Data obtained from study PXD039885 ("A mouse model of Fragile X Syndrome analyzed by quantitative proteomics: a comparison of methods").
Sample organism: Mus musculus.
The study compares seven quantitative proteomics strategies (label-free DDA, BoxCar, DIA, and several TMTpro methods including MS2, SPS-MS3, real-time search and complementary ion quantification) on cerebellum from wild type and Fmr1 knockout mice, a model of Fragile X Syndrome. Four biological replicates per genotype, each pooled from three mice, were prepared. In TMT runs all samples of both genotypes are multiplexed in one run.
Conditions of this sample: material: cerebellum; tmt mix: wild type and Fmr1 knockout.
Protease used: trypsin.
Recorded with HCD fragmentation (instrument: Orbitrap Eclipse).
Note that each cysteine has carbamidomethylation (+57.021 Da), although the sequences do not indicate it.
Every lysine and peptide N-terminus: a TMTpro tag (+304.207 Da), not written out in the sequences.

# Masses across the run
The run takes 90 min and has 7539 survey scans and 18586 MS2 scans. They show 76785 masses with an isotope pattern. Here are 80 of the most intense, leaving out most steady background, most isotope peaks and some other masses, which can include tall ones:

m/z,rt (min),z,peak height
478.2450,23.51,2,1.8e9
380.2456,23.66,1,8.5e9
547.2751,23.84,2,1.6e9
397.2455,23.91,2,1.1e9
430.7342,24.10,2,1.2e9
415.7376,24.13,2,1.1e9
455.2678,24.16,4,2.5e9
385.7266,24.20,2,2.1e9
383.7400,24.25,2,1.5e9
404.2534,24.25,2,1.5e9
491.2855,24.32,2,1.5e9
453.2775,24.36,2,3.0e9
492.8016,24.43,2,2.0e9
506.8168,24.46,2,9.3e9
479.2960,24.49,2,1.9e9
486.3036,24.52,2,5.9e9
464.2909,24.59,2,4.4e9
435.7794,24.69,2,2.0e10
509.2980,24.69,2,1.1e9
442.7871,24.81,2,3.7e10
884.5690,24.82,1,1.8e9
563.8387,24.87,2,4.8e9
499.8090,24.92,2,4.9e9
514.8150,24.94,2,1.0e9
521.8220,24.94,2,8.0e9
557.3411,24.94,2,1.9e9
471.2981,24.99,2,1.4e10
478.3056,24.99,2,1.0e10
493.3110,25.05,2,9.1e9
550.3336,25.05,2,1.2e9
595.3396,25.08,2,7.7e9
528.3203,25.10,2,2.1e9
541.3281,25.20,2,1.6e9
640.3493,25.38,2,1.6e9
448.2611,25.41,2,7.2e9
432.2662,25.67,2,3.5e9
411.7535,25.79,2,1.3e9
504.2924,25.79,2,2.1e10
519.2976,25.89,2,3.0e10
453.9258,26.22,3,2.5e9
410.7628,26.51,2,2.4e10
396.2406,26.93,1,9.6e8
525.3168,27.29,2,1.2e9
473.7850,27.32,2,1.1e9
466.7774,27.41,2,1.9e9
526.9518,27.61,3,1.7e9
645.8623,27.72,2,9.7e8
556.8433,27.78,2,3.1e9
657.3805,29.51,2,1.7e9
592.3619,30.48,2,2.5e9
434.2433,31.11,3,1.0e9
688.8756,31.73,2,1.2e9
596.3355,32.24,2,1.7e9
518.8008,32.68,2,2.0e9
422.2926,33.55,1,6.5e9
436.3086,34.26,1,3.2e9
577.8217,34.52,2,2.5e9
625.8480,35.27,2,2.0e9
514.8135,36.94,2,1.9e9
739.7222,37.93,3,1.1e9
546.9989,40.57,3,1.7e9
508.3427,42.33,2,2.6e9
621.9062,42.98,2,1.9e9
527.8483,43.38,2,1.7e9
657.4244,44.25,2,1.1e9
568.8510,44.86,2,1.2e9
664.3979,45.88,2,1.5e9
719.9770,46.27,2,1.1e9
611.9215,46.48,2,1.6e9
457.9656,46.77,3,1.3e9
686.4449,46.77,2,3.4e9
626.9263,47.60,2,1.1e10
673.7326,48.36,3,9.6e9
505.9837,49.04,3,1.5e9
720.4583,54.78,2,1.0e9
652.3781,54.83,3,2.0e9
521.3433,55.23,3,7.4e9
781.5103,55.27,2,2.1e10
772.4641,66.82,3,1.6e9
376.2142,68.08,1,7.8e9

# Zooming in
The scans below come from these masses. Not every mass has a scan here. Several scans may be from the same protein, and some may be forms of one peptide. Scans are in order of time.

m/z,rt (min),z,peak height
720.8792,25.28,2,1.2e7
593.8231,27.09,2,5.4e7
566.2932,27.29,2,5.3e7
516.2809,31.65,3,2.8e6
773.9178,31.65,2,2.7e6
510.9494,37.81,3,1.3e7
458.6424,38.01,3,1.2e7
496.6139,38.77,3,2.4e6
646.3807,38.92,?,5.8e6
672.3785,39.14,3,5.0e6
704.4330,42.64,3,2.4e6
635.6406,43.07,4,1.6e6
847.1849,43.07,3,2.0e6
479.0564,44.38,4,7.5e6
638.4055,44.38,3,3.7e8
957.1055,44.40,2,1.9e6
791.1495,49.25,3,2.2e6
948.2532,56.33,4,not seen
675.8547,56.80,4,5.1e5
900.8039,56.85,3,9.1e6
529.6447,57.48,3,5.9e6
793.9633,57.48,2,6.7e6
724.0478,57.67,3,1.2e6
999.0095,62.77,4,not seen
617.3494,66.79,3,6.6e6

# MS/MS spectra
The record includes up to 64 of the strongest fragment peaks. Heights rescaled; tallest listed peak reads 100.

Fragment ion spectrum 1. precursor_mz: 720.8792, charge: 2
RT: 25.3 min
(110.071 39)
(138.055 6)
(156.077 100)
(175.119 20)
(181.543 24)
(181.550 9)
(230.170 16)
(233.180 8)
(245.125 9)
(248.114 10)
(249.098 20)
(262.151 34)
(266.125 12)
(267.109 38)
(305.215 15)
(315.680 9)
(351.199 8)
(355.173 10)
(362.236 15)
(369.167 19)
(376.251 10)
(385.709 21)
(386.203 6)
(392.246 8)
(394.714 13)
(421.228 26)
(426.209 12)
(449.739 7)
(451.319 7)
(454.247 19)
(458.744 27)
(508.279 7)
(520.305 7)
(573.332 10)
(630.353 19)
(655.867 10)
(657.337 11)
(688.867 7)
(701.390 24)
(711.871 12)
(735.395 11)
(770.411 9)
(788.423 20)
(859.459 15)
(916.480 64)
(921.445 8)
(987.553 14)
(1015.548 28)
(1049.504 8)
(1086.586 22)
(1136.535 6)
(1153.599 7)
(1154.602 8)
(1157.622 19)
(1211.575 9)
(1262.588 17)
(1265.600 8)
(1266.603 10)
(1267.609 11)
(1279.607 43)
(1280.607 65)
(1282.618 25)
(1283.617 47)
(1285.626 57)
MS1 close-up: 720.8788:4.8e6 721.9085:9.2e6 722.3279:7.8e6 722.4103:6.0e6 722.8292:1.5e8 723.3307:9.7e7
Rank 1: GPNGASAGVAAQH (prob. 0.99)
From: Pyruvate dehydrogenase E1 component subunit beta, mitochondrial (Pdhb, Q9D051)
Peaks accounted for:
(110.071 39) imm(H)
(138.055 6) ?
(156.077 100) y1
(175.119 20) ?
(181.543 24) ?
(181.550 9) ?
(230.170 16) ?
(233.180 8) ?
(245.125 9) ?
(248.114 10) ?
(249.098 20) ?
(262.151 34) ?
(266.125 12) y2-H2O
(267.109 38) y2-NH3
(305.215 15) cleaved tag
(315.680 9) ?
(351.199 8) ?
(355.173 10) y3
(362.236 15) b1
(369.167 19) ?
(376.251 10) ?
(385.709 21) ?
(386.203 6) ?
(392.246 8) ?
(394.714 13) ?
(421.228 26) ?
(426.209 12) y4
(449.739 7) ?
(451.319 7) ?
(454.247 19) ?
(458.744 27) ?
(508.279 7) ?
(520.305 7) ?
(573.332 10) b3
(630.353 19) b4
(655.867 10) ?
(657.337 11) ?
(688.867 7) ?
(701.390 24) b5
(711.871 12) precursor-H2O^2+
(735.395 11) ?
(770.411 9) b6-H2O
(788.423 20) b6
(859.459 15) b7
(916.480 64) b8
(921.445 8) ?
(987.553 14) a9
(1015.548 28) b9
(1049.504 8) ?
(1086.586 22) b10
(1136.535 6) ?
(1153.599 7) ?
(1154.602 8) ?
(1157.622 19) b11
(1211.575 9) ?
(1262.588 17) ?
(1265.600 8) ?
(1266.603 10) ?
(1267.609 11) ?
(1279.607 43) ?
(1280.607 65) ?
(1282.618 25) ?
(1283.617 47) ?
(1285.626 57) ?

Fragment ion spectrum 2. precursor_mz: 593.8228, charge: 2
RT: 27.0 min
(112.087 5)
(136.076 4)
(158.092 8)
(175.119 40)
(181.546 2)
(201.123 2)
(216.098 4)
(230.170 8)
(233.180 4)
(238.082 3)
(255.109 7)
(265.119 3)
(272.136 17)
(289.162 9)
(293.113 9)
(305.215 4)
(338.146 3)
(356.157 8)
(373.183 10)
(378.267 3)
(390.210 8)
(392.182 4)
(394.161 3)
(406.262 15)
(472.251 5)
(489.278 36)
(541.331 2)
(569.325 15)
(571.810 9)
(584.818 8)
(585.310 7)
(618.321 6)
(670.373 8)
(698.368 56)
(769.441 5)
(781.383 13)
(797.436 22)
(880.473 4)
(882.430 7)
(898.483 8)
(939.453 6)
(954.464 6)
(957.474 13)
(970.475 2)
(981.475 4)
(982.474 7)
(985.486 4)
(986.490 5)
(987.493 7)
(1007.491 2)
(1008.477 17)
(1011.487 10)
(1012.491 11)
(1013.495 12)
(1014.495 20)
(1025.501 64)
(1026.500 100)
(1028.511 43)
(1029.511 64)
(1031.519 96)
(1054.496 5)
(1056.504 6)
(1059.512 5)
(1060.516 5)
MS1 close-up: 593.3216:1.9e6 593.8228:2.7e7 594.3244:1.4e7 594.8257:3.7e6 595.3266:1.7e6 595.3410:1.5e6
Rank 1: TYEVTNR (prob. 0.99)
From: Nitric oxide synthase 1 (Nos1, Q9Z0J4)
Peaks accounted for:
(112.087 5) imm(R-NH3)
(136.076 4) imm(Y)
(158.092 8) y1-NH3
(175.119 40) y1
(181.546 2) ?
(201.123 2) ?
(216.098 4) ?
(230.170 8) ?
(233.180 4) ?
(238.082 3) ?
(255.109 7) ?
(265.119 3) ?
(272.136 17) y2-NH3
(289.162 9) y2
(293.113 9) ?
(305.215 4) cleaved tag
(338.146 3) ?
(356.157 8) ?
(373.183 10) y3-NH3
(378.267 3) a1
(390.210 8) y3
(392.182 4) int YEV
(394.161 3) ?
(406.262 15) b1
(472.251 5) y4-NH3
(489.278 36) y4
(541.331 2) a2
(569.325 15) b2
(571.810 9) ?
(584.818 8) precursor-H2O^2+
(585.310 7) precursor-NH3^2+
(618.321 6) y5
(670.373 8) a3
(698.368 56) b3
(769.441 5) a4
(781.383 13) y6
(797.436 22) b4
(880.473 4) b5-H2O
(882.430 7) ?
(898.483 8) b5
(939.453 6) ?
(954.464 6) ?
(957.474 13) ?
(970.475 2) ?
(981.475 4) ?
(982.474 7) ?
(985.486 4) ?
(986.490 5) ?
(987.493 7) ?
(1007.491 2) ?
(1008.477 17) ?
(1011.487 10) ?
(1012.491 11) ?
(1013.495 12) ?
(1014.495 20) ?
(1025.501 64) ?
(1026.500 100) ?
(1028.511 43) ?
(1029.511 64) ?
(1031.519 96) ?
(1054.496 5) ?
(1056.504 6) ?
(1059.512 5) ?
(1060.516 5) ?

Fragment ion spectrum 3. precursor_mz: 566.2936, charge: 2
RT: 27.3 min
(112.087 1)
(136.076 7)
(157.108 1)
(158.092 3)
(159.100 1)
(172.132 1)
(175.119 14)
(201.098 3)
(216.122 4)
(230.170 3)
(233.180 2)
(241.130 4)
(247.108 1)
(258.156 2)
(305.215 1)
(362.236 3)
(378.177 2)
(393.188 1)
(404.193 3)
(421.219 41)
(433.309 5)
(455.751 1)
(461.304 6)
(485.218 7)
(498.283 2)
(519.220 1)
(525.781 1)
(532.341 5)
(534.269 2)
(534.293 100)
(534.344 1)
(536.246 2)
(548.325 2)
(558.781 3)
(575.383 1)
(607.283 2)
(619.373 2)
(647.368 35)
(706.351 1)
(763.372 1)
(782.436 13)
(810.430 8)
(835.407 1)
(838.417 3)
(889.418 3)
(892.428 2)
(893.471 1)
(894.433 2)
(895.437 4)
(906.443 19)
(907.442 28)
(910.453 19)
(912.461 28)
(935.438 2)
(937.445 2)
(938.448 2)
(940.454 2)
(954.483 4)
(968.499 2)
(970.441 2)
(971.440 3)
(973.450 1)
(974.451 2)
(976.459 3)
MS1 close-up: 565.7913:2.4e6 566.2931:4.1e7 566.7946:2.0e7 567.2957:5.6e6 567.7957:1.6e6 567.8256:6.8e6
Rank 1: GVADYM[Oxidation]R (prob. 0.99)
From: BTB/POZ domain-containing protein 17 (Btbd17, Q9DB72)
Peaks accounted for:
(112.087 1) imm(R-NH3)
(136.076 7) imm(Y)
(157.108 1) y1-H2O
(158.092 3) y1-NH3
(159.100 1) ?
(172.132 1) ?
(175.119 14) y1
(201.098 3) ?
(216.122 4) ?
(230.170 3) ?
(233.180 2) ?
(241.130 4) ?
(247.108 1) ?
(258.156 2) y2-CH4SO
(305.215 1) cleaved tag
(362.236 3) b1
(378.177 2) ?
(393.188 1) ?
(404.193 3) ?
(421.219 41) y3-CH4SO
(433.309 5) a2
(455.751 1) ?
(461.304 6) b2
(485.218 7) y3
(498.283 2) ?
(519.220 1) ?
(525.781 1) ?
(532.341 5) b3
(534.269 2) ?
(534.293 100) precursor-CH4SO^2+
(534.344 1) ?
(536.246 2) y4-CH4SO
(548.325 2) ?
(558.781 3) ?
(575.383 1) ?
(607.283 2) y5-CH4SO
(619.373 2) a4
(647.368 35) b4
(706.351 1) y6-CH4SO
(763.372 1) ?
(782.436 13) a5
(810.430 8) b5
(835.407 1) ?
(838.417 3) ?
(889.418 3) ?
(892.428 2) ?
(893.471 1) b6-CH4SO
(894.433 2) ?
(895.437 4) ?
(906.443 19) ?
(907.442 28) ?
(910.453 19) ?
(912.461 28) ?
(935.438 2) ?
(937.445 2) ?
(938.448 2) ?
(940.454 2) ?
(954.483 4) ?
(968.499 2) ?
(970.441 2) ?
(971.440 3) ?
(973.450 1) ?
(974.451 2) ?
(976.459 3) ?

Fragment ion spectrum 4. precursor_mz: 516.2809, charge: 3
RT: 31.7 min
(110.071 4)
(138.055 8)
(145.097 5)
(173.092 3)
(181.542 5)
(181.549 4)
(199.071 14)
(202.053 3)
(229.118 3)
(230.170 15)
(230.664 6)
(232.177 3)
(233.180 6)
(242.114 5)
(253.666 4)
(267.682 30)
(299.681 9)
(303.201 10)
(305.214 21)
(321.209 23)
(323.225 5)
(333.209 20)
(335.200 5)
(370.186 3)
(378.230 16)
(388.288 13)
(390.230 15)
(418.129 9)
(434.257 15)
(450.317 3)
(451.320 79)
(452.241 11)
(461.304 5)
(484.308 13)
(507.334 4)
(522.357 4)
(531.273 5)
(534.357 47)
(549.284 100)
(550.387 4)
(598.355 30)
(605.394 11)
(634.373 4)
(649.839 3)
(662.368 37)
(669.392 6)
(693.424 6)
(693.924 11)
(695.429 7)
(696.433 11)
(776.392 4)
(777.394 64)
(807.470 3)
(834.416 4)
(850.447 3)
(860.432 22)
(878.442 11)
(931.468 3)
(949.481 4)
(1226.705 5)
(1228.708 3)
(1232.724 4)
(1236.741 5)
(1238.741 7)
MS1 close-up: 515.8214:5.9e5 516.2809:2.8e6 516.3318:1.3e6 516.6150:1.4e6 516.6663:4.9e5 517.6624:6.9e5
Rank 1: EDIDTAM[Oxidation]K (prob. 0.99)
From: Hydroxyacyl-coenzyme A dehydrogenase, mitochondrial (Hadh, Q61425)
Peaks accounted for:
(110.071 4) ?
(138.055 8) ?
(145.097 5) int TA-CO
(173.092 3) int TA
(181.542 5) ?
(181.549 4) ?
(199.071 14) ?
(202.053 3) ?
(229.118 3) int DI
(230.170 15) ?
(230.664 6) ?
(232.177 3) ?
(233.180 6) ?
(242.114 5) ?
(253.666 4) ?
(267.682 30) y2-CH4SO^2+
(299.681 9) y2^2+
(303.201 10) y3-CH4SO^2+
(305.214 21) cleaved tag
(321.209 23) ?
(323.225 5) ?
(333.209 20) ?
(335.200 5) y3^2+
(370.186 3) ?
(378.230 16) ?
(388.288 13) ?
(390.230 15) ?
(418.129 9) ?
(434.257 15) b1
(450.317 3) ?
(451.320 79) y1
(452.241 11) ?
(461.304 5) ?
(484.308 13) ?
(507.334 4) ?
(522.357 4) ?
(531.273 5) b2-H2O
(534.357 47) y2-CH4SO
(549.284 100) b2
(550.387 4) ?
(598.355 30) y2
(605.394 11) y3-CH4SO
(634.373 4) a3
(649.839 3) ?
(662.368 37) b3
(669.392 6) y3
(693.424 6) ?
(693.924 11) ?
(695.429 7) ?
(696.433 11) ?
(776.392 4) ?
(777.394 64) b4
(807.470 3) ?
(834.416 4) ?
(850.447 3) a5
(860.432 22) b5-H2O
(878.442 11) b5
(931.468 3) b6-H2O
(949.481 4) b6
(1226.705 5) ?
(1228.708 3) ?
(1232.724 4) ?
(1236.741 5) ?
(1238.741 7) ?

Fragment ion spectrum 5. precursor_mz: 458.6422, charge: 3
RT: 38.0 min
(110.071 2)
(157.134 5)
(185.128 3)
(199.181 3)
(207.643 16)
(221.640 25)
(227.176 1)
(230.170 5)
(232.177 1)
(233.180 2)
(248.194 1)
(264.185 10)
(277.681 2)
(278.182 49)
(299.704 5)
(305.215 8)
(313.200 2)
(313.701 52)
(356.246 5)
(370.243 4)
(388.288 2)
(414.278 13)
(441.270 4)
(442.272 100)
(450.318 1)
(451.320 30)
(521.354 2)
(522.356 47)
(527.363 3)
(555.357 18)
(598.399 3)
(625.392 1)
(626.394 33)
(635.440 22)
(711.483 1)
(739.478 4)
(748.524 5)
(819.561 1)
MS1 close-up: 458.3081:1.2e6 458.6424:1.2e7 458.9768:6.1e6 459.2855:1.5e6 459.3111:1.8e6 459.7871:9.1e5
Rank 1: HLAILAK (prob. 0.99)
From: Thioredoxin domain-containing protein 9 (Txndc9, Q9CQ79)
Peaks accounted for:
(110.071 2) imm(H)
(157.134 5) int LA-CO
(185.128 3) int LA
(199.181 3) int IL-CO
(207.643 16) ?
(221.640 25) b1^2+
(227.176 1) int IL
(230.170 5) ?
(232.177 1) ?
(233.180 2) ?
(248.194 1) ?
(264.185 10) ?
(277.681 2) ?
(278.182 49) b2^2+
(299.704 5) ?
(305.215 8) cleaved tag
(313.200 2) ?
(313.701 52) b3^2+
(356.246 5) ?
(370.243 4) b4^2+
(388.288 2) ?
(414.278 13) a1
(441.270 4) ?
(442.272 100) b1
(450.318 1) ?
(451.320 30) y1
(521.354 2) ?
(522.356 47) y2
(527.363 3) a2
(555.357 18) b2
(598.399 3) a3
(625.392 1) ?
(626.394 33) b3
(635.440 22) y3
(711.483 1) a4
(739.478 4) b4
(748.524 5) y4
(819.561 1) y5

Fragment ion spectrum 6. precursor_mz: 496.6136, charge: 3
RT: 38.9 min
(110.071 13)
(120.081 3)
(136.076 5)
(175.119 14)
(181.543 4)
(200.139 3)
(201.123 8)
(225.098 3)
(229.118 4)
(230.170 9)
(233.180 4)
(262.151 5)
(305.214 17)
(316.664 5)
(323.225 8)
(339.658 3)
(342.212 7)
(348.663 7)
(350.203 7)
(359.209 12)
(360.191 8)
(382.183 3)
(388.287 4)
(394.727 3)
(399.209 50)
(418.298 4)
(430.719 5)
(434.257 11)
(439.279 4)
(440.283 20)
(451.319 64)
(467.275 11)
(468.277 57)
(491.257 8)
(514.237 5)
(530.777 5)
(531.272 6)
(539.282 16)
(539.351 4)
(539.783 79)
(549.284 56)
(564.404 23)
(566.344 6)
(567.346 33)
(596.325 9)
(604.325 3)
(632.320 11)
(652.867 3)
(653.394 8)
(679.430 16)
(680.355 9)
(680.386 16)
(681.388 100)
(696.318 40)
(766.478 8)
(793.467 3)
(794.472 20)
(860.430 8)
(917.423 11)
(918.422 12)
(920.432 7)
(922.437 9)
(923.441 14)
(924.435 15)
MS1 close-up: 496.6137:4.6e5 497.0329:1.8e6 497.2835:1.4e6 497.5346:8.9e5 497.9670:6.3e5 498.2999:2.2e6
Rank 1: EDM[Oxidation]IDIK (prob. 0.99)
From: Ras-related protein Rab-6A (Rab6a, P35279)
Peaks accounted for:
(110.071 13) ?
(120.081 3) ?
(136.076 5) ?
(175.119 14) ?
(181.543 4) ?
(200.139 3) ?
(201.123 8) ?
(225.098 3) ?
(229.118 4) ?
(230.170 9) ?
(233.180 4) ?
(262.151 5) ?
(305.214 17) cleaved tag
(316.664 5) ?
(323.225 8) ?
(339.658 3) ?
(342.212 7) ?
(348.663 7) ?
(350.203 7) ?
(359.209 12) ?
(360.191 8) ?
(382.183 3) ?
(388.287 4) ?
(394.727 3) ?
(399.209 50) ?
(418.298 4) ?
(430.719 5) ?
(434.257 11) b1
(439.279 4) ?
(440.283 20) ?
(451.319 64) y1
(467.275 11) ?
(468.277 57) ?
(491.257 8) ?
(514.237 5) ?
(530.777 5) ?
(531.272 6) b2-H2O
(539.282 16) ?
(539.351 4) ?
(539.783 79) ?
(549.284 56) b2
(564.404 23) y2
(566.344 6) ?
(567.346 33) ?
(596.325 9) ?
(604.325 3) ?
(632.320 11) b3-CH4SO
(652.867 3) ?
(653.394 8) ?
(679.430 16) y3
(680.355 9) ?
(680.386 16) ?
(681.388 100) ?
(696.318 40) b3
(766.478 8) ?
(793.467 3) ?
(794.472 20) ?
(860.430 8) b5-CH4SO
(917.423 11) ?
(918.422 12) ?
(920.432 7) ?
(922.437 9) ?
(923.441 14) ?
(924.435 15) b5

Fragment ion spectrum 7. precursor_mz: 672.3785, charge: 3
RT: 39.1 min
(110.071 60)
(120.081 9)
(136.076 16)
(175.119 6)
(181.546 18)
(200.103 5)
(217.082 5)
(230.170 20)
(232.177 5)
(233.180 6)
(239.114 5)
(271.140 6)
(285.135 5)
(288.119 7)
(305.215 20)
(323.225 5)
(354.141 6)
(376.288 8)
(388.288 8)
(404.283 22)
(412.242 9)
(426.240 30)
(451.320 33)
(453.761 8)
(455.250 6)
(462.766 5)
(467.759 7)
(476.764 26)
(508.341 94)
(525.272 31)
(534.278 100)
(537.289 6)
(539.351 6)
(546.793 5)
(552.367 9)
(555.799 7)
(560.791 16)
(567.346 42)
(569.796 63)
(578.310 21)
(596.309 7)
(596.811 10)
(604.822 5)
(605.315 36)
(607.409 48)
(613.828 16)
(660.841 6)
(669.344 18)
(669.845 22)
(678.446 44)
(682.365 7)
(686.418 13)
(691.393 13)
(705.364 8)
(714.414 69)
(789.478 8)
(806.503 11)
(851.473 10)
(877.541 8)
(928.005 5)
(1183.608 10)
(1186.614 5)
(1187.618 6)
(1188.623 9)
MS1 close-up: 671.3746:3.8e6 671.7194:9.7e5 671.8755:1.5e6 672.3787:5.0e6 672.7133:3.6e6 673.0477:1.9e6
Rank 1: VYFHTDAAQAVGK (prob. 0.99)
From: Cysteine desulfurase (Nfs1, Q9Z1J3)
Peaks accounted for:
(110.071 60) imm(H)
(120.081 9) imm(F)
(136.076 16) imm(Y)
(175.119 6) ?
(181.546 18) ?
(200.103 5) int AQ
(217.082 5) int TD
(230.170 20) ?
(232.177 5) ?
(233.180 6) ?
(239.114 5) int HT
(271.140 6) int AAQ
(285.135 5) int FH
(288.119 7) int TDA
(305.215 20) cleaved tag
(323.225 5) ?
(354.141 6) int HTD
(376.288 8) a1
(388.288 8) ?
(404.283 22) b1
(412.242 9) ?
(426.240 30) b4^2+
(451.320 33) y1
(453.761 8) ?
(455.250 6) ?
(462.766 5) ?
(467.759 7) b5-H2O^2+
(476.764 26) b5^2+
(508.341 94) y2
(525.272 31) b6-H2O^2+
(534.278 100) b6^2+
(537.289 6) ?
(539.351 6) a2
(546.793 5) ?
(552.367 9) ?
(555.799 7) ?
(560.791 16) b7-H2O^2+
(567.346 42) b2
(569.796 63) b7^2+
(578.310 21) ?
(596.309 7) b8-H2O^2+
(596.811 10) b8-H2O^2+ 13C
(604.822 5) ?
(605.315 36) b8^2+
(607.409 48) y3
(613.828 16) ?
(660.841 6) ?
(669.344 18) b9^2+
(669.845 22) b9^2+ 13C
(678.446 44) y4
(682.365 7) ?
(686.418 13) a3
(691.393 13) ?
(705.364 8) ?
(714.414 69) b3
(789.478 8) y5-NH3
(806.503 11) y5
(851.473 10) b4
(877.541 8) y6
(928.005 5) ?
(1183.608 10) ?
(1186.614 5) ?
(1187.618 6) ?
(1188.623 9) ?

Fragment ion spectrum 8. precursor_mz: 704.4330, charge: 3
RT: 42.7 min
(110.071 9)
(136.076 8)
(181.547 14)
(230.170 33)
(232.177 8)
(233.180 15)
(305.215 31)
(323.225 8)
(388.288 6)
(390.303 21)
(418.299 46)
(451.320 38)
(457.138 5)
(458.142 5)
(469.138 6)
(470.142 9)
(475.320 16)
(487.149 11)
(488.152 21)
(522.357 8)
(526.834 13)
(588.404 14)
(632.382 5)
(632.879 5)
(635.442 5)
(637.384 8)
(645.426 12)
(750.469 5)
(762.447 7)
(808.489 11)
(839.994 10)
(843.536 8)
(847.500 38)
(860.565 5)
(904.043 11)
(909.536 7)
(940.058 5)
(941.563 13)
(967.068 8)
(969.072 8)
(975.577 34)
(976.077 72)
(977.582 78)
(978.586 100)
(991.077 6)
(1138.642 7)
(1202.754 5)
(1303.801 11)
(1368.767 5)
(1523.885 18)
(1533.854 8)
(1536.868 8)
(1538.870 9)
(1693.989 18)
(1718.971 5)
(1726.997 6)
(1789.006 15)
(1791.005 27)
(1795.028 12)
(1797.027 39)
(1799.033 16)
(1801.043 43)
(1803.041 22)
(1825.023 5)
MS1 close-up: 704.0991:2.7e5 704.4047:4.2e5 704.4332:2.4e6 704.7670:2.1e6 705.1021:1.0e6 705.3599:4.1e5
Rank 1: IGLGYTQTLRPGVK (prob. 0.99)
From: Non-selective voltage-gated ion channel VDAC3 (Vdac3, Q60931)
Peaks accounted for:
(110.071 9) ?
(136.076 8) imm(Y)
(181.547 14) ?
(230.170 33) ?
(232.177 8) ?
(233.180 15) ?
(305.215 31) cleaved tag
(323.225 8) ?
(388.288 6) ?
(390.303 21) a1
(418.299 46) b1
(451.320 38) y1
(457.138 5) ?
(458.142 5) ?
(469.138 6) ?
(470.142 9) ?
(475.320 16) b2
(487.149 11) ?
(488.152 21) ?
(522.357 8) ?
(526.834 13) ?
(588.404 14) b3
(632.382 5) ?
(632.879 5) ?
(635.442 5) ?
(637.384 8) ?
(645.426 12) b4
(750.469 5) ?
(762.447 7) y11^2+
(808.489 11) b5
(839.994 10) ?
(843.536 8) y5-NH3
(847.500 38) y13^2+
(860.565 5) y5
(904.043 11) ?
(909.536 7) b6
(940.058 5) ?
(941.563 13) ?
(967.068 8) ?
(969.072 8) ?
(975.577 34) ?
(976.077 72) ?
(977.582 78) ?
(978.586 100) ?
(991.077 6) ?
(1138.642 7) b8
(1202.754 5) y8
(1303.801 11) y9
(1368.767 5) ?
(1523.885 18) y11
(1533.854 8) ?
(1536.868 8) ?
(1538.870 9) ?
(1693.989 18) y13
(1718.971 5) ?
(1726.997 6) ?
(1789.006 15) ?
(1791.005 27) ?
(1795.028 12) ?
(1797.027 39) ?
(1799.033 16) ?
(1801.043 43) ?
(1803.041 22) ?
(1825.023 5) ?

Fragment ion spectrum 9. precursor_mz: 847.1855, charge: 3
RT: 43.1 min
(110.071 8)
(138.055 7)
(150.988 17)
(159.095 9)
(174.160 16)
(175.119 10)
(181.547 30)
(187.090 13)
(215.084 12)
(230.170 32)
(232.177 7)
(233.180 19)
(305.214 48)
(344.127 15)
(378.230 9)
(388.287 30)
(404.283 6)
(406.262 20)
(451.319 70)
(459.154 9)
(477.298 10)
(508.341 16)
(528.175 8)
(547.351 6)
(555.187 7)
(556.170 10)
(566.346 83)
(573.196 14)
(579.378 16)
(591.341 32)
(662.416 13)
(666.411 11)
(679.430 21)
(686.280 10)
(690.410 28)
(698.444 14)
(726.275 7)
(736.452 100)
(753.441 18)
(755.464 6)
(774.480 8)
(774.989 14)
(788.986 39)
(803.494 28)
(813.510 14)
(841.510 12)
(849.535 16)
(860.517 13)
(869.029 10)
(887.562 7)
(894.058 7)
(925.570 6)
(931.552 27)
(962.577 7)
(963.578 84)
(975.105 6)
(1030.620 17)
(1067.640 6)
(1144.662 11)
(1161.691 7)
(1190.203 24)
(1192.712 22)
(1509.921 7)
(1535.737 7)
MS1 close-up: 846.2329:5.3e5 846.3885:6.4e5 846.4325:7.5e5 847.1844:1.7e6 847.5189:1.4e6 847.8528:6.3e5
Rank 1: TANVLGAVNKPLSSAGK (prob. 0.99)
From: Sister chromatid cohesion protein PDS5 homolog B (Pds5b, Q4VA53)
Peaks accounted for:
(110.071 8) ?
(138.055 7) ?
(150.988 17) ?
(159.095 9) ?
(174.160 16) ?
(175.119 10) ?
(181.547 30) ?
(187.090 13) ?
(215.084 12) ?
(230.170 32) ?
(232.177 7) ?
(233.180 19) ?
(305.214 48) cleaved tag
(344.127 15) ?
(378.230 9) ?
(388.287 30) ?
(404.283 6) ?
(406.262 20) b1
(451.319 70) y1
(459.154 9) ?
(477.298 10) b2
(508.341 16) y2
(528.175 8) ?
(547.351 6) int NK
(555.187 7) ?
(556.170 10) ?
(566.346 83) ?
(573.196 14) ?
(579.378 16) y3
(591.341 32) b3
(662.416 13) a4
(666.411 11) y4
(679.430 21) ?
(686.280 10) ?
(690.410 28) b4
(698.444 14) y8^2+
(726.275 7) ?
(736.452 100) ?
(753.441 18) y5
(755.464 6) y9^2+
(774.480 8) ?
(774.989 14) ?
(788.986 39) b10^2+
(803.494 28) b5
(813.510 14) ?
(841.510 12) precursor-NH3^3+
(849.535 16) ?
(860.517 13) b6
(869.029 10) y12^2+
(887.562 7) ?
(894.058 7) b12^2+
(925.570 6) y13^2+
(931.552 27) b7
(962.577 7) ?
(963.578 84) y7
(975.105 6) y14^2+
(1030.620 17) b8
(1067.640 6) y16^2+
(1144.662 11) b9
(1161.691 7) ?
(1190.203 24) ?
(1192.712 22) ?
(1509.921 7) y9
(1535.737 7) ?

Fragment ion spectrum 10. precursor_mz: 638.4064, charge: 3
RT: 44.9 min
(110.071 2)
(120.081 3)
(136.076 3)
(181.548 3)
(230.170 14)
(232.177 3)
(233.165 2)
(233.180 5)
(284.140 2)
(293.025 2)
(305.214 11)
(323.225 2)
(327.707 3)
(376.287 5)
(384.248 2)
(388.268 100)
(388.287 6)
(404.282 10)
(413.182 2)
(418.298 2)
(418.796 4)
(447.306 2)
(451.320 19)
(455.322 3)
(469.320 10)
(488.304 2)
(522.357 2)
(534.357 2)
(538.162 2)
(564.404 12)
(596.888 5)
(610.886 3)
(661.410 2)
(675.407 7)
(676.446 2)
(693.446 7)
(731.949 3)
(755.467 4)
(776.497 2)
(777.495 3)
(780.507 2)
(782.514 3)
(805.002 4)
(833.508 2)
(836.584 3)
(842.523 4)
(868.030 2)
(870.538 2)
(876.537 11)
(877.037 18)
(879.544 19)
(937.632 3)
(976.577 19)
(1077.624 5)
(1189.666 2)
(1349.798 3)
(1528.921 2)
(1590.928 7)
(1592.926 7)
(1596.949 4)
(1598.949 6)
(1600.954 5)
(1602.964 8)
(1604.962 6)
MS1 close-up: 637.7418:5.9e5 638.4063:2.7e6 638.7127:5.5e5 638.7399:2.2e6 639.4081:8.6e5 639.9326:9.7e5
Rank 1: VKTPWELK (prob. 0.99)
From: ATP synthase F(0) complex subunit 8 (Mtatp8, P03930)
Peaks accounted for:
(110.071 2) ?
(120.081 3) ?
(136.076 3) ?
(181.548 3) ?
(230.170 14) ?
(232.177 3) ?
(233.165 2) ?
(233.180 5) ?
(284.140 2) ?
(293.025 2) ?
(305.214 11) cleaved tag
(323.225 2) ?
(327.707 3) ?
(376.287 5) a1
(384.248 2) ?
(388.268 100) ?
(388.287 6) ?
(404.282 10) b1
(413.182 2) int PWE
(418.298 2) ?
(418.796 4) b2^2+
(447.306 2) ?
(451.320 19) y1
(455.322 3) ?
(469.320 10) b3^2+
(488.304 2) ?
(522.357 2) ?
(534.357 2) ?
(538.162 2) ?
(564.404 12) y2
(596.888 5) ?
(610.886 3) b5^2+
(661.410 2) ?
(675.407 7) b6^2+
(676.446 2) ?
(693.446 7) y3
(731.949 3) b7^2+
(755.467 4) y7^2+
(776.497 2) ?
(777.495 3) ?
(780.507 2) ?
(782.514 3) ?
(805.002 4) ?
(833.508 2) ?
(836.584 3) b2
(842.523 4) ?
(868.030 2) ?
(870.538 2) ?
(876.537 11) ?
(877.037 18) ?
(879.544 19) ?
(937.632 3) b3
(976.577 19) y5
(1077.624 5) y6
(1189.666 2) ?
(1349.798 3) b6
(1528.921 2) ?
(1590.928 7) ?
(1592.926 7) ?
(1596.949 4) ?
(1598.949 6) ?
(1600.954 5) ?
(1602.964 8) ?
(1604.962 6) ?

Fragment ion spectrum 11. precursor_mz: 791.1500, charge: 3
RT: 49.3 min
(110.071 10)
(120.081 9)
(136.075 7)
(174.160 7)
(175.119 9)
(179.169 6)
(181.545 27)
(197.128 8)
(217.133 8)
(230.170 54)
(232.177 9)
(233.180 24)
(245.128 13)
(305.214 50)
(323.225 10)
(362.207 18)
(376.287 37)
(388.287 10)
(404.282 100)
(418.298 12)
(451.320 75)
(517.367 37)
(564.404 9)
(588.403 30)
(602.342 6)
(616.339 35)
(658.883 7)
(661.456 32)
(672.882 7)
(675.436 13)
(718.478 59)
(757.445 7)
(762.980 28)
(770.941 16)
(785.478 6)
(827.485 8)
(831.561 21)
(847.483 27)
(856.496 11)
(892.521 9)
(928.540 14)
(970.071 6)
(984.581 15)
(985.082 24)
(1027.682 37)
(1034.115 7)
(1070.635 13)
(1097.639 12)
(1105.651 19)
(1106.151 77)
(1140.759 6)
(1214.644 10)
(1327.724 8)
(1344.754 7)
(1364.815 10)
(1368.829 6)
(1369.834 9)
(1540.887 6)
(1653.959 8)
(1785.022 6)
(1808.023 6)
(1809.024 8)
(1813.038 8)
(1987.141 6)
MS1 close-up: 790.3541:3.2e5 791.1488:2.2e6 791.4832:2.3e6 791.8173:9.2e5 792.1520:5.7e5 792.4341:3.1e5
Rank 1: VLASGDNNRIPVIGPLK (prob. 0.99)
From: Lysosomal phospholipase A and acyltransferase (Pla2g15, Q8VEB4)
Peaks accounted for:
(110.071 10) ?
(120.081 9) ?
(136.075 7) ?
(174.160 7) ?
(175.119 9) ?
(179.169 6) ?
(181.545 27) ?
(197.128 8) int PV
(217.133 8) ?
(230.170 54) ?
(232.177 9) ?
(233.180 24) ?
(245.128 13) ?
(305.214 50) cleaved tag
(323.225 10) ?
(362.207 18) ?
(376.287 37) a1
(388.287 10) ?
(404.282 100) b1
(418.298 12) ?
(451.320 75) y1
(517.367 37) b2
(564.404 9) y2
(588.403 30) b3
(602.342 6) ?
(616.339 35) b9^2+
(658.883 7) ?
(661.456 32) y3
(672.882 7) b10^2+
(675.436 13) b4
(718.478 59) y4
(757.445 7) ?
(762.980 28) y11^2+
(770.941 16) b12^2+
(785.478 6) precursor-NH3^3+
(827.485 8) b13^2+
(831.561 21) y5
(847.483 27) b6
(856.496 11) ?
(892.521 9) y14^2+
(928.540 14) ?
(970.071 6) ?
(984.581 15) y16^2+
(985.082 24) y16^2+ 13C
(1027.682 37) y7
(1034.115 7) ?
(1070.635 13) ?
(1097.639 12) ?
(1105.651 19) ?
(1106.151 77) ?
(1140.759 6) y8
(1214.644 10) b9-NH3
(1327.724 8) b10-NH3
(1344.754 7) b10
(1364.815 10) ?
(1368.829 6) ?
(1369.834 9) ?
(1540.887 6) b12
(1653.959 8) b13
(1785.022 6) ?
(1808.023 6) b15
(1809.024 8) b15 13C
(1813.038 8) ?
(1987.141 6) ?

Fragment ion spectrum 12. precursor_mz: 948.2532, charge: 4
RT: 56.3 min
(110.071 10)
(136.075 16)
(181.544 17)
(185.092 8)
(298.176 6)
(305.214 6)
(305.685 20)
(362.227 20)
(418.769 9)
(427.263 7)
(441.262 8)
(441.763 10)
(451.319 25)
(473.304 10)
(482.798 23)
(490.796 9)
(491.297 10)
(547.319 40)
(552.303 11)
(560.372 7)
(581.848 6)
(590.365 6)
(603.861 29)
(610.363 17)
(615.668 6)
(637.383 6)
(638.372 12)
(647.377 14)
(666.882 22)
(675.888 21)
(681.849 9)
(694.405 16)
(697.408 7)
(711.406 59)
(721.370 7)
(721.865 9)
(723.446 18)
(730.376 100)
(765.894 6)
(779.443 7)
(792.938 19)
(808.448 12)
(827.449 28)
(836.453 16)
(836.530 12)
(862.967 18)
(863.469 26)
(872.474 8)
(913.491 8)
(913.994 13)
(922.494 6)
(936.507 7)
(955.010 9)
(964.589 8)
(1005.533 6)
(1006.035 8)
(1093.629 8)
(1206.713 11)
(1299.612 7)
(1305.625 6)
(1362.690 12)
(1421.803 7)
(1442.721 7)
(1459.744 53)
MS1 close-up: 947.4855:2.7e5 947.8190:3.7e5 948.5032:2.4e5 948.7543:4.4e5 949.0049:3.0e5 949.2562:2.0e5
Rank 1: PAHILQEISGAYSATTTITAPPSGGQQNGGEK (prob. 0.99)
From: Stearoyl-CoA desaturase 2 (Scd2, P13011)
Peaks accounted for:
(110.071 10) imm(H)
(136.075 16) imm(Y)
(181.544 17) ?
(185.092 8) int PS
(298.176 6) ?
(305.214 6) cleaved tag
(305.685 20) b3^2+
(362.227 20) b4^2+
(418.769 9) b5^2+
(427.263 7) ?
(441.262 8) ?
(441.763 10) ?
(451.319 25) y1
(473.304 10) b2
(482.798 23) b6^2+
(490.796 9) ?
(491.297 10) ?
(547.319 40) b7^2+
(552.303 11) ?
(560.372 7) ?
(581.848 6) ?
(590.365 6) ?
(603.861 29) b8^2+
(610.363 17) b3
(615.668 6) ?
(637.383 6) y3
(638.372 12) b9-H2O^2+
(647.377 14) b9^2+
(666.882 22) b10-H2O^2+
(675.888 21) b10^2+
(681.849 9) y11^2+
(694.405 16) y4
(697.408 7) ?
(711.406 59) b11^2+
(721.370 7) y12-H2O^2+
(721.865 9) y12-NH3^2+
(723.446 18) b4
(730.376 100) y12^2+
(765.894 6) y13^2+
(779.443 7) ?
(792.938 19) b12^2+
(808.448 12) y5
(827.449 28) b13-H2O^2+
(836.453 16) b13^2+
(836.530 12) b5
(862.967 18) b14-H2O^2+
(863.469 26) b14-H2O^2+ 13C
(872.474 8) ?
(913.491 8) b15-H2O^2+
(913.994 13) b15-H2O^2+ 13C
(922.494 6) b15^2+
(936.507 7) y6
(955.010 9) ?
(964.589 8) b6
(1005.533 6) ?
(1006.035 8) ?
(1093.629 8) b7
(1206.713 11) b8
(1299.612 7) ?
(1305.625 6) ?
(1362.690 12) y11
(1421.803 7) b11
(1442.721 7) y12-NH3
(1459.744 53) y12

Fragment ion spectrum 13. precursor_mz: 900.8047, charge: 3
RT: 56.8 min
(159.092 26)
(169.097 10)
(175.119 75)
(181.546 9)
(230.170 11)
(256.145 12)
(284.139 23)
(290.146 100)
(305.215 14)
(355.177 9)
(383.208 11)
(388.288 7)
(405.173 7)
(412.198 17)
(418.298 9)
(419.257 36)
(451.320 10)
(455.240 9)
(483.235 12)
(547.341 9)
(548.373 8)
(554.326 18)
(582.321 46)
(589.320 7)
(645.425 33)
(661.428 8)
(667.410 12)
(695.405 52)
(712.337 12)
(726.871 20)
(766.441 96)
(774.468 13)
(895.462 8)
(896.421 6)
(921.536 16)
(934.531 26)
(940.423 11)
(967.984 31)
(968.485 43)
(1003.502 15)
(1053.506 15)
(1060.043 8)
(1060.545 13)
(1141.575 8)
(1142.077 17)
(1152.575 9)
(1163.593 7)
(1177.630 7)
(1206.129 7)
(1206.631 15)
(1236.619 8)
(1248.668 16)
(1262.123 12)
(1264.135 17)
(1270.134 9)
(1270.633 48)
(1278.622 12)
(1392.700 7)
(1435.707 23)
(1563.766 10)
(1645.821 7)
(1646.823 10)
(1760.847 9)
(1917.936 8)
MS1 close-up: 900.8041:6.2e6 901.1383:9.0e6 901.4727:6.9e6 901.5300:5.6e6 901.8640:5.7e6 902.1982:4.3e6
Rank 1: NYLAPAWGAPWVINNPARDDR (prob. 0.99)
From: BTB/POZ domain-containing protein 17 (Btbd17, Q9DB72)
Peaks accounted for:
(159.092 26) imm(W)
(169.097 10) int AP
(175.119 75) y1
(181.546 9) ?
(230.170 11) ?
(256.145 12) int PW-CO
(284.139 23) int PW
(290.146 100) y2
(305.215 14) cleaved tag
(355.177 9) int PAW
(383.208 11) int PWV
(388.288 7) ?
(405.173 7) y3
(412.198 17) int PAWG
(418.298 9) ?
(419.257 36) b1
(451.320 10) ?
(455.240 9) ?
(483.235 12) int PAWGA
(547.341 9) ?
(548.373 8) ?
(554.326 18) a2
(582.321 46) b2
(589.320 7) ?
(645.425 33) ?
(661.428 8) ?
(667.410 12) a3
(695.405 52) b3
(712.337 12) y6-NH3
(726.871 20) y12^2+
(766.441 96) b4
(774.468 13) ?
(895.462 8) ?
(896.421 6) ?
(921.536 16) ?
(934.531 26) b6
(940.423 11) y8-NH3
(967.984 31) y17^2+
(968.485 43) y17^2+ 13C
(1003.502 15) y18^2+
(1053.506 15) y9-NH3
(1060.043 8) y19^2+
(1060.545 13) y19^2+ 13C
(1141.575 8) y20^2+
(1142.077 17) y20^2+ 13C
(1152.575 9) y10-NH3
(1163.593 7) ?
(1177.630 7) b8
(1206.129 7) b19^2+
(1206.631 15) b19^2+ 13C
(1236.619 8) ?
(1248.668 16) b9
(1262.123 12) ?
(1264.135 17) ?
(1270.134 9) ?
(1270.633 48) ?
(1278.622 12) ?
(1392.700 7) ?
(1435.707 23) y12-NH3
(1563.766 10) y14-NH3
(1645.821 7) ?
(1646.823 10) ?
(1760.847 9) ?
(1917.936 8) y17-NH3

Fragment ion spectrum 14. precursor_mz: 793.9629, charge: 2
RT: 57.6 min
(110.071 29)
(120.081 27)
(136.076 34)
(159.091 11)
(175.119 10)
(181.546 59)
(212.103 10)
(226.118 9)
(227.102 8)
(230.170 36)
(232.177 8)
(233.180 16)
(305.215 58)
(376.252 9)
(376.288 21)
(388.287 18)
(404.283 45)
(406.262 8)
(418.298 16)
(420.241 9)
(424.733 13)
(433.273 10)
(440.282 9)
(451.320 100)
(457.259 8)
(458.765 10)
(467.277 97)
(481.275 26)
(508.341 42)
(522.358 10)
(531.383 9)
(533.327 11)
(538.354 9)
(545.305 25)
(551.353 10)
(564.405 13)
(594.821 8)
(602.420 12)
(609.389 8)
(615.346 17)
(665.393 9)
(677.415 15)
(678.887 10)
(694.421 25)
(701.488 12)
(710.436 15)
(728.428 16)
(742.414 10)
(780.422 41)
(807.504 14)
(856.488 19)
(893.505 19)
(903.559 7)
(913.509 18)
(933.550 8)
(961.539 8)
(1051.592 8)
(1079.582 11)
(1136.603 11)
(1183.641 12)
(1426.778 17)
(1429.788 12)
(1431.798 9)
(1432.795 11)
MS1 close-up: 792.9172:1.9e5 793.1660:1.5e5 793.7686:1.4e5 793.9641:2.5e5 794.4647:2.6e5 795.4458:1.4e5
Rank 1: VFNDLWGK (prob. 0.99)
From: Nitric oxide synthase 1 (Nos1, Q9Z0J4)
Peaks accounted for:
(110.071 29) ?
(120.081 27) imm(F)
(136.076 34) ?
(159.091 11) imm(W)
(175.119 10) ?
(181.546 59) ?
(212.103 10) ?
(226.118 9) ?
(227.102 8) ?
(230.170 36) ?
(232.177 8) ?
(233.180 16) ?
(305.215 58) cleaved tag
(376.252 9) ?
(376.288 21) a1
(388.287 18) ?
(404.283 45) b1
(406.262 8) ?
(418.298 16) ?
(420.241 9) ?
(424.733 13) ?
(433.273 10) ?
(440.282 9) ?
(451.320 100) y1
(457.259 8) ?
(458.765 10) ?
(467.277 97) ?
(481.275 26) ?
(508.341 42) y2
(522.358 10) ?
(531.383 9) ?
(533.327 11) ?
(538.354 9) ?
(545.305 25) ?
(551.353 10) b2
(564.405 13) ?
(594.821 8) ?
(602.420 12) ?
(609.389 8) ?
(615.346 17) ?
(665.393 9) b3
(677.415 15) ?
(678.887 10) ?
(694.421 25) y3
(701.488 12) ?
(710.436 15) ?
(728.428 16) ?
(742.414 10) ?
(780.422 41) b4
(807.504 14) y4
(856.488 19) ?
(893.505 19) b5
(903.559 7) ?
(913.509 18) ?
(933.550 8) ?
(961.539 8) ?
(1051.592 8) a6
(1079.582 11) b6
(1136.603 11) b7
(1183.641 12) y7
(1426.778 17) ?
(1429.788 12) ?
(1431.798 9) ?
(1432.795 11) ?

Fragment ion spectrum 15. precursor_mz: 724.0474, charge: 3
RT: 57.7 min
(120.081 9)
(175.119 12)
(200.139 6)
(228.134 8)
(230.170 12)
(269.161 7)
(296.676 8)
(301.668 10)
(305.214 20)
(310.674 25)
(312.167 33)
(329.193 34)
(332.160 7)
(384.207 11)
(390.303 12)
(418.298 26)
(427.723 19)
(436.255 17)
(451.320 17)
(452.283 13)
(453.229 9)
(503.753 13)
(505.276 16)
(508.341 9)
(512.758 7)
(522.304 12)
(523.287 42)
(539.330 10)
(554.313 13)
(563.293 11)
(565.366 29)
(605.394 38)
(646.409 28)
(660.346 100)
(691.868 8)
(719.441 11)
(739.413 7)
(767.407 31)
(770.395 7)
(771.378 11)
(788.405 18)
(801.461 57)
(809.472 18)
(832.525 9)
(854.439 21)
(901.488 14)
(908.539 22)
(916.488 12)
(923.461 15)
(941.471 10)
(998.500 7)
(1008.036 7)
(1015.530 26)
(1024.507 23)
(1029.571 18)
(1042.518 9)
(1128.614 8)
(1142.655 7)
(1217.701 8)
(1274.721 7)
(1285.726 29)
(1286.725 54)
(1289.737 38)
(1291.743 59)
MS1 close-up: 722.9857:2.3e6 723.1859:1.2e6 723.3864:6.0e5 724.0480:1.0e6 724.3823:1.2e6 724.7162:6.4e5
Rank 1: MSPFSSTLNLQPSFPGR (prob. 0.99)
From: E3 ubiquitin-protein ligase TRIM9 (Trim9, Q8C7M3)
Peaks accounted for:
(120.081 9) imm(F)
(175.119 12) y1
(200.139 6) ?
(228.134 8) ?
(230.170 12) ?
(269.161 7) ?
(296.676 8) ?
(301.668 10) ?
(305.214 20) cleaved tag
(310.674 25) ?
(312.167 33) y3-NH3
(329.193 34) y3
(332.160 7) int SPF
(384.207 11) ?
(390.303 12) ?
(418.298 26) ?
(427.723 19) ?
(436.255 17) b1
(451.320 17) ?
(452.283 13) ?
(453.229 9) ?
(503.753 13) ?
(505.276 16) b2-H2O
(508.341 9) ?
(512.758 7) ?
(522.304 12) ?
(523.287 42) b2
(539.330 10) ?
(554.313 13) ?
(563.293 11) y5
(565.366 29) ?
(605.394 38) ?
(646.409 28) ?
(660.346 100) y6
(691.868 8) ?
(719.441 11) ?
(739.413 7) a4
(767.407 31) b4
(770.395 7) y7-H2O
(771.378 11) y7-NH3
(788.405 18) y7
(801.461 57) ?
(809.472 18) ?
(832.525 9) ?
(854.439 21) b5
(901.488 14) y8
(908.539 22) ?
(916.488 12) ?
(923.461 15) b6-H2O
(941.471 10) b6
(998.500 7) y9-NH3
(1008.036 7) ?
(1015.530 26) y9
(1024.507 23) b7-H2O
(1029.571 18) ?
(1042.518 9) b7
(1128.614 8) y10
(1142.655 7) ?
(1217.701 8) ?
(1274.721 7) ?
(1285.726 29) ?
(1286.725 54) ?
(1289.737 38) ?
(1291.743 59) ?
Looks chimeric with: LLDYVPIGPR, charge 2, m/z 723.94; its peaks: y5 539.330, b3 646.409, y7 801.461, b4 809.472, b5 908.539, y8 916.488, y9 1029.571

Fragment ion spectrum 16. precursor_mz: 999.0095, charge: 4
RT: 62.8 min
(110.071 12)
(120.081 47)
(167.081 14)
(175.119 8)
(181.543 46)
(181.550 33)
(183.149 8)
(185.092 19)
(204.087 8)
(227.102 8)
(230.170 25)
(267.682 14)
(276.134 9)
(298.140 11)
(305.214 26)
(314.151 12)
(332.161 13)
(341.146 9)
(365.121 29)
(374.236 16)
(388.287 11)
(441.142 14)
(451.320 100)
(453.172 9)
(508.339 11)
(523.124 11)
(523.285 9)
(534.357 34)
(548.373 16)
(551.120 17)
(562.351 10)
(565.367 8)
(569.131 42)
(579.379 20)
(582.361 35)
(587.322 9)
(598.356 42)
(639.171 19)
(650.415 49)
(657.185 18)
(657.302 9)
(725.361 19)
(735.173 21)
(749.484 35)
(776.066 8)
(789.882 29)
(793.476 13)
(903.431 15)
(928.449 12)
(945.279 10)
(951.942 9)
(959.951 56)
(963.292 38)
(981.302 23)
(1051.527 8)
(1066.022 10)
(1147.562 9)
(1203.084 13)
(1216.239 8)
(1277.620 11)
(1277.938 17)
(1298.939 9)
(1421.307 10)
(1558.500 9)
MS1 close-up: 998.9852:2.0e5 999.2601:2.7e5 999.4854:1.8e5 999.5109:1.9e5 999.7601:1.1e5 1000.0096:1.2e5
Rank 1: FILDGWHEM[Oxidation]EPENPLFQPSPSMNNLVAQK (prob. 0.90)
From: Hydroxyacyl-coenzyme A dehydrogenase, mitochondrial (Hadh, Q61425)
Peaks accounted for:
(110.071 12) imm(H)
(120.081 47) imm(F)
(167.081 14) ?
(175.119 8) ?
(181.543 46) ?
(181.550 33) ?
(183.149 8) ?
(185.092 19) ?
(204.087 8) ?
(227.102 8) ?
(230.170 25) ?
(267.682 14) ?
(276.134 9) ?
(298.140 11) ?
(305.214 26) cleaved tag
(314.151 12) ?
(332.161 13) ?
(341.146 9) int PEN
(365.121 29) ?
(374.236 16) ?
(388.287 11) ?
(441.142 14) ?
(451.320 100) y1
(453.172 9) ?
(508.339 11) ?
(523.124 11) ?
(523.285 9) ?
(534.357 34) ?
(548.373 16) ?
(551.120 17) ?
(562.351 10) y2-NH3
(565.367 8) b2
(569.131 42) ?
(579.379 20) y2
(582.361 35) ?
(587.322 9) b7^2+
(598.356 42) ?
(639.171 19) ?
(650.415 49) y3
(657.185 18) ?
(657.302 9) int PSMNNL
(725.361 19) b9^2+
(735.173 21) ?
(749.484 35) y4
(776.066 8) ?
(789.882 29) b10^2+
(793.476 13) b4
(903.431 15) ?
(928.449 12) ?
(945.279 10) ?
(951.942 9) ?
(959.951 56) b13^2+
(963.292 38) ?
(981.302 23) ?
(1051.527 8) ?
(1066.022 10) ?
(1147.562 9) ?
(1203.084 13) ?
(1216.239 8) ?
(1277.620 11) ?
(1277.938 17) ?
(1298.939 9) ?
(1421.307 10) ?
(1558.500 9) ?

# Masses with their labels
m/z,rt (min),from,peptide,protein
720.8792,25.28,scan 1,GPNGASAGVAAQH,Pdhb
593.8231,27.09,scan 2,TYEVTNR,Nos1
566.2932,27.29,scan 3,GVADYM[Oxidation]R,Btbd17
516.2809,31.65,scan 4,EDIDTAM[Oxidation]K,Hadh
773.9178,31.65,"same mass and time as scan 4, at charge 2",EDIDTAM[Oxidation]K,Hadh
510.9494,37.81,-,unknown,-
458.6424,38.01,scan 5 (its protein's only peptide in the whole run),HLAILAK,Txndc9 (rests on one peptide)
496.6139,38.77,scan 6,EDM[Oxidation]IDIK,Rab6a
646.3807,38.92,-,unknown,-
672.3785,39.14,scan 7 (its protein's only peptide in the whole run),VYFHTDAAQAVGK,Nfs1 (rests on one peptide)
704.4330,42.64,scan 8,IGLGYTQTLRPGVK,Vdac3
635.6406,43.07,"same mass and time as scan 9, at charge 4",TANVLGAVNKPLSSAGK,Pds5b
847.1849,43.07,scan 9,TANVLGAVNKPLSSAGK,Pds5b
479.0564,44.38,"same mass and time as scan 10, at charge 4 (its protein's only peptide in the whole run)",VKTPWELK,Mtatp8 (rests on one peptide)
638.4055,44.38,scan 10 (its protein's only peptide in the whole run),VKTPWELK,Mtatp8 (rests on one peptide)
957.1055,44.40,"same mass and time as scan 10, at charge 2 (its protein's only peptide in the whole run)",VKTPWELK,Mtatp8 (rests on one peptide)
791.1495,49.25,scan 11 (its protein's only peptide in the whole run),VLASGDNNRIPVIGPLK,Pla2g15 (rests on one peptide)
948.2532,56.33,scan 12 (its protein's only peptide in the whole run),PAHILQEISGAYSATTTITAPPSGGQQNGGEK,Scd2 (rests on one peptide)
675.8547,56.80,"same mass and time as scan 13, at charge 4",NYLAPAWGAPWVINNPARDDR,Btbd17
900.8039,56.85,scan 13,NYLAPAWGAPWVINNPARDDR,Btbd17
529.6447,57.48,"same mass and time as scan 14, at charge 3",VFNDLWGK,Nos1
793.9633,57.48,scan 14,VFNDLWGK,Nos1
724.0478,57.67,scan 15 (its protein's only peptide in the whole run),MSPFSSTLNLQPSFPGR,Trim9 (rests on one peptide)
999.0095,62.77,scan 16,FILDGWHEM[Oxidation]EPENPLFQPSPSMNNLVAQK,Hadh
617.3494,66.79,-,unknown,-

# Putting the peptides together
- Scans 2 and 14: 2 peptides of Nitric oxide synthase 1 (Nos1, Q9Z0J4). These scans cover residues 256-263 and 1401-1407 of its 1429 residues.
- Scans 3 and 13: 2 peptides of BTB/POZ domain-containing protein 17 (Btbd17, Q9DB72). These scans cover residues 153-159 and 315-335 of its 478 residues.
- Scans 4 and 16: 2 peptides of Hydroxyacyl-coenzyme A dehydrogenase, mitochondrial (Hadh, Q61425). These scans cover residues 242-249 and 272-300 of its 314 residues.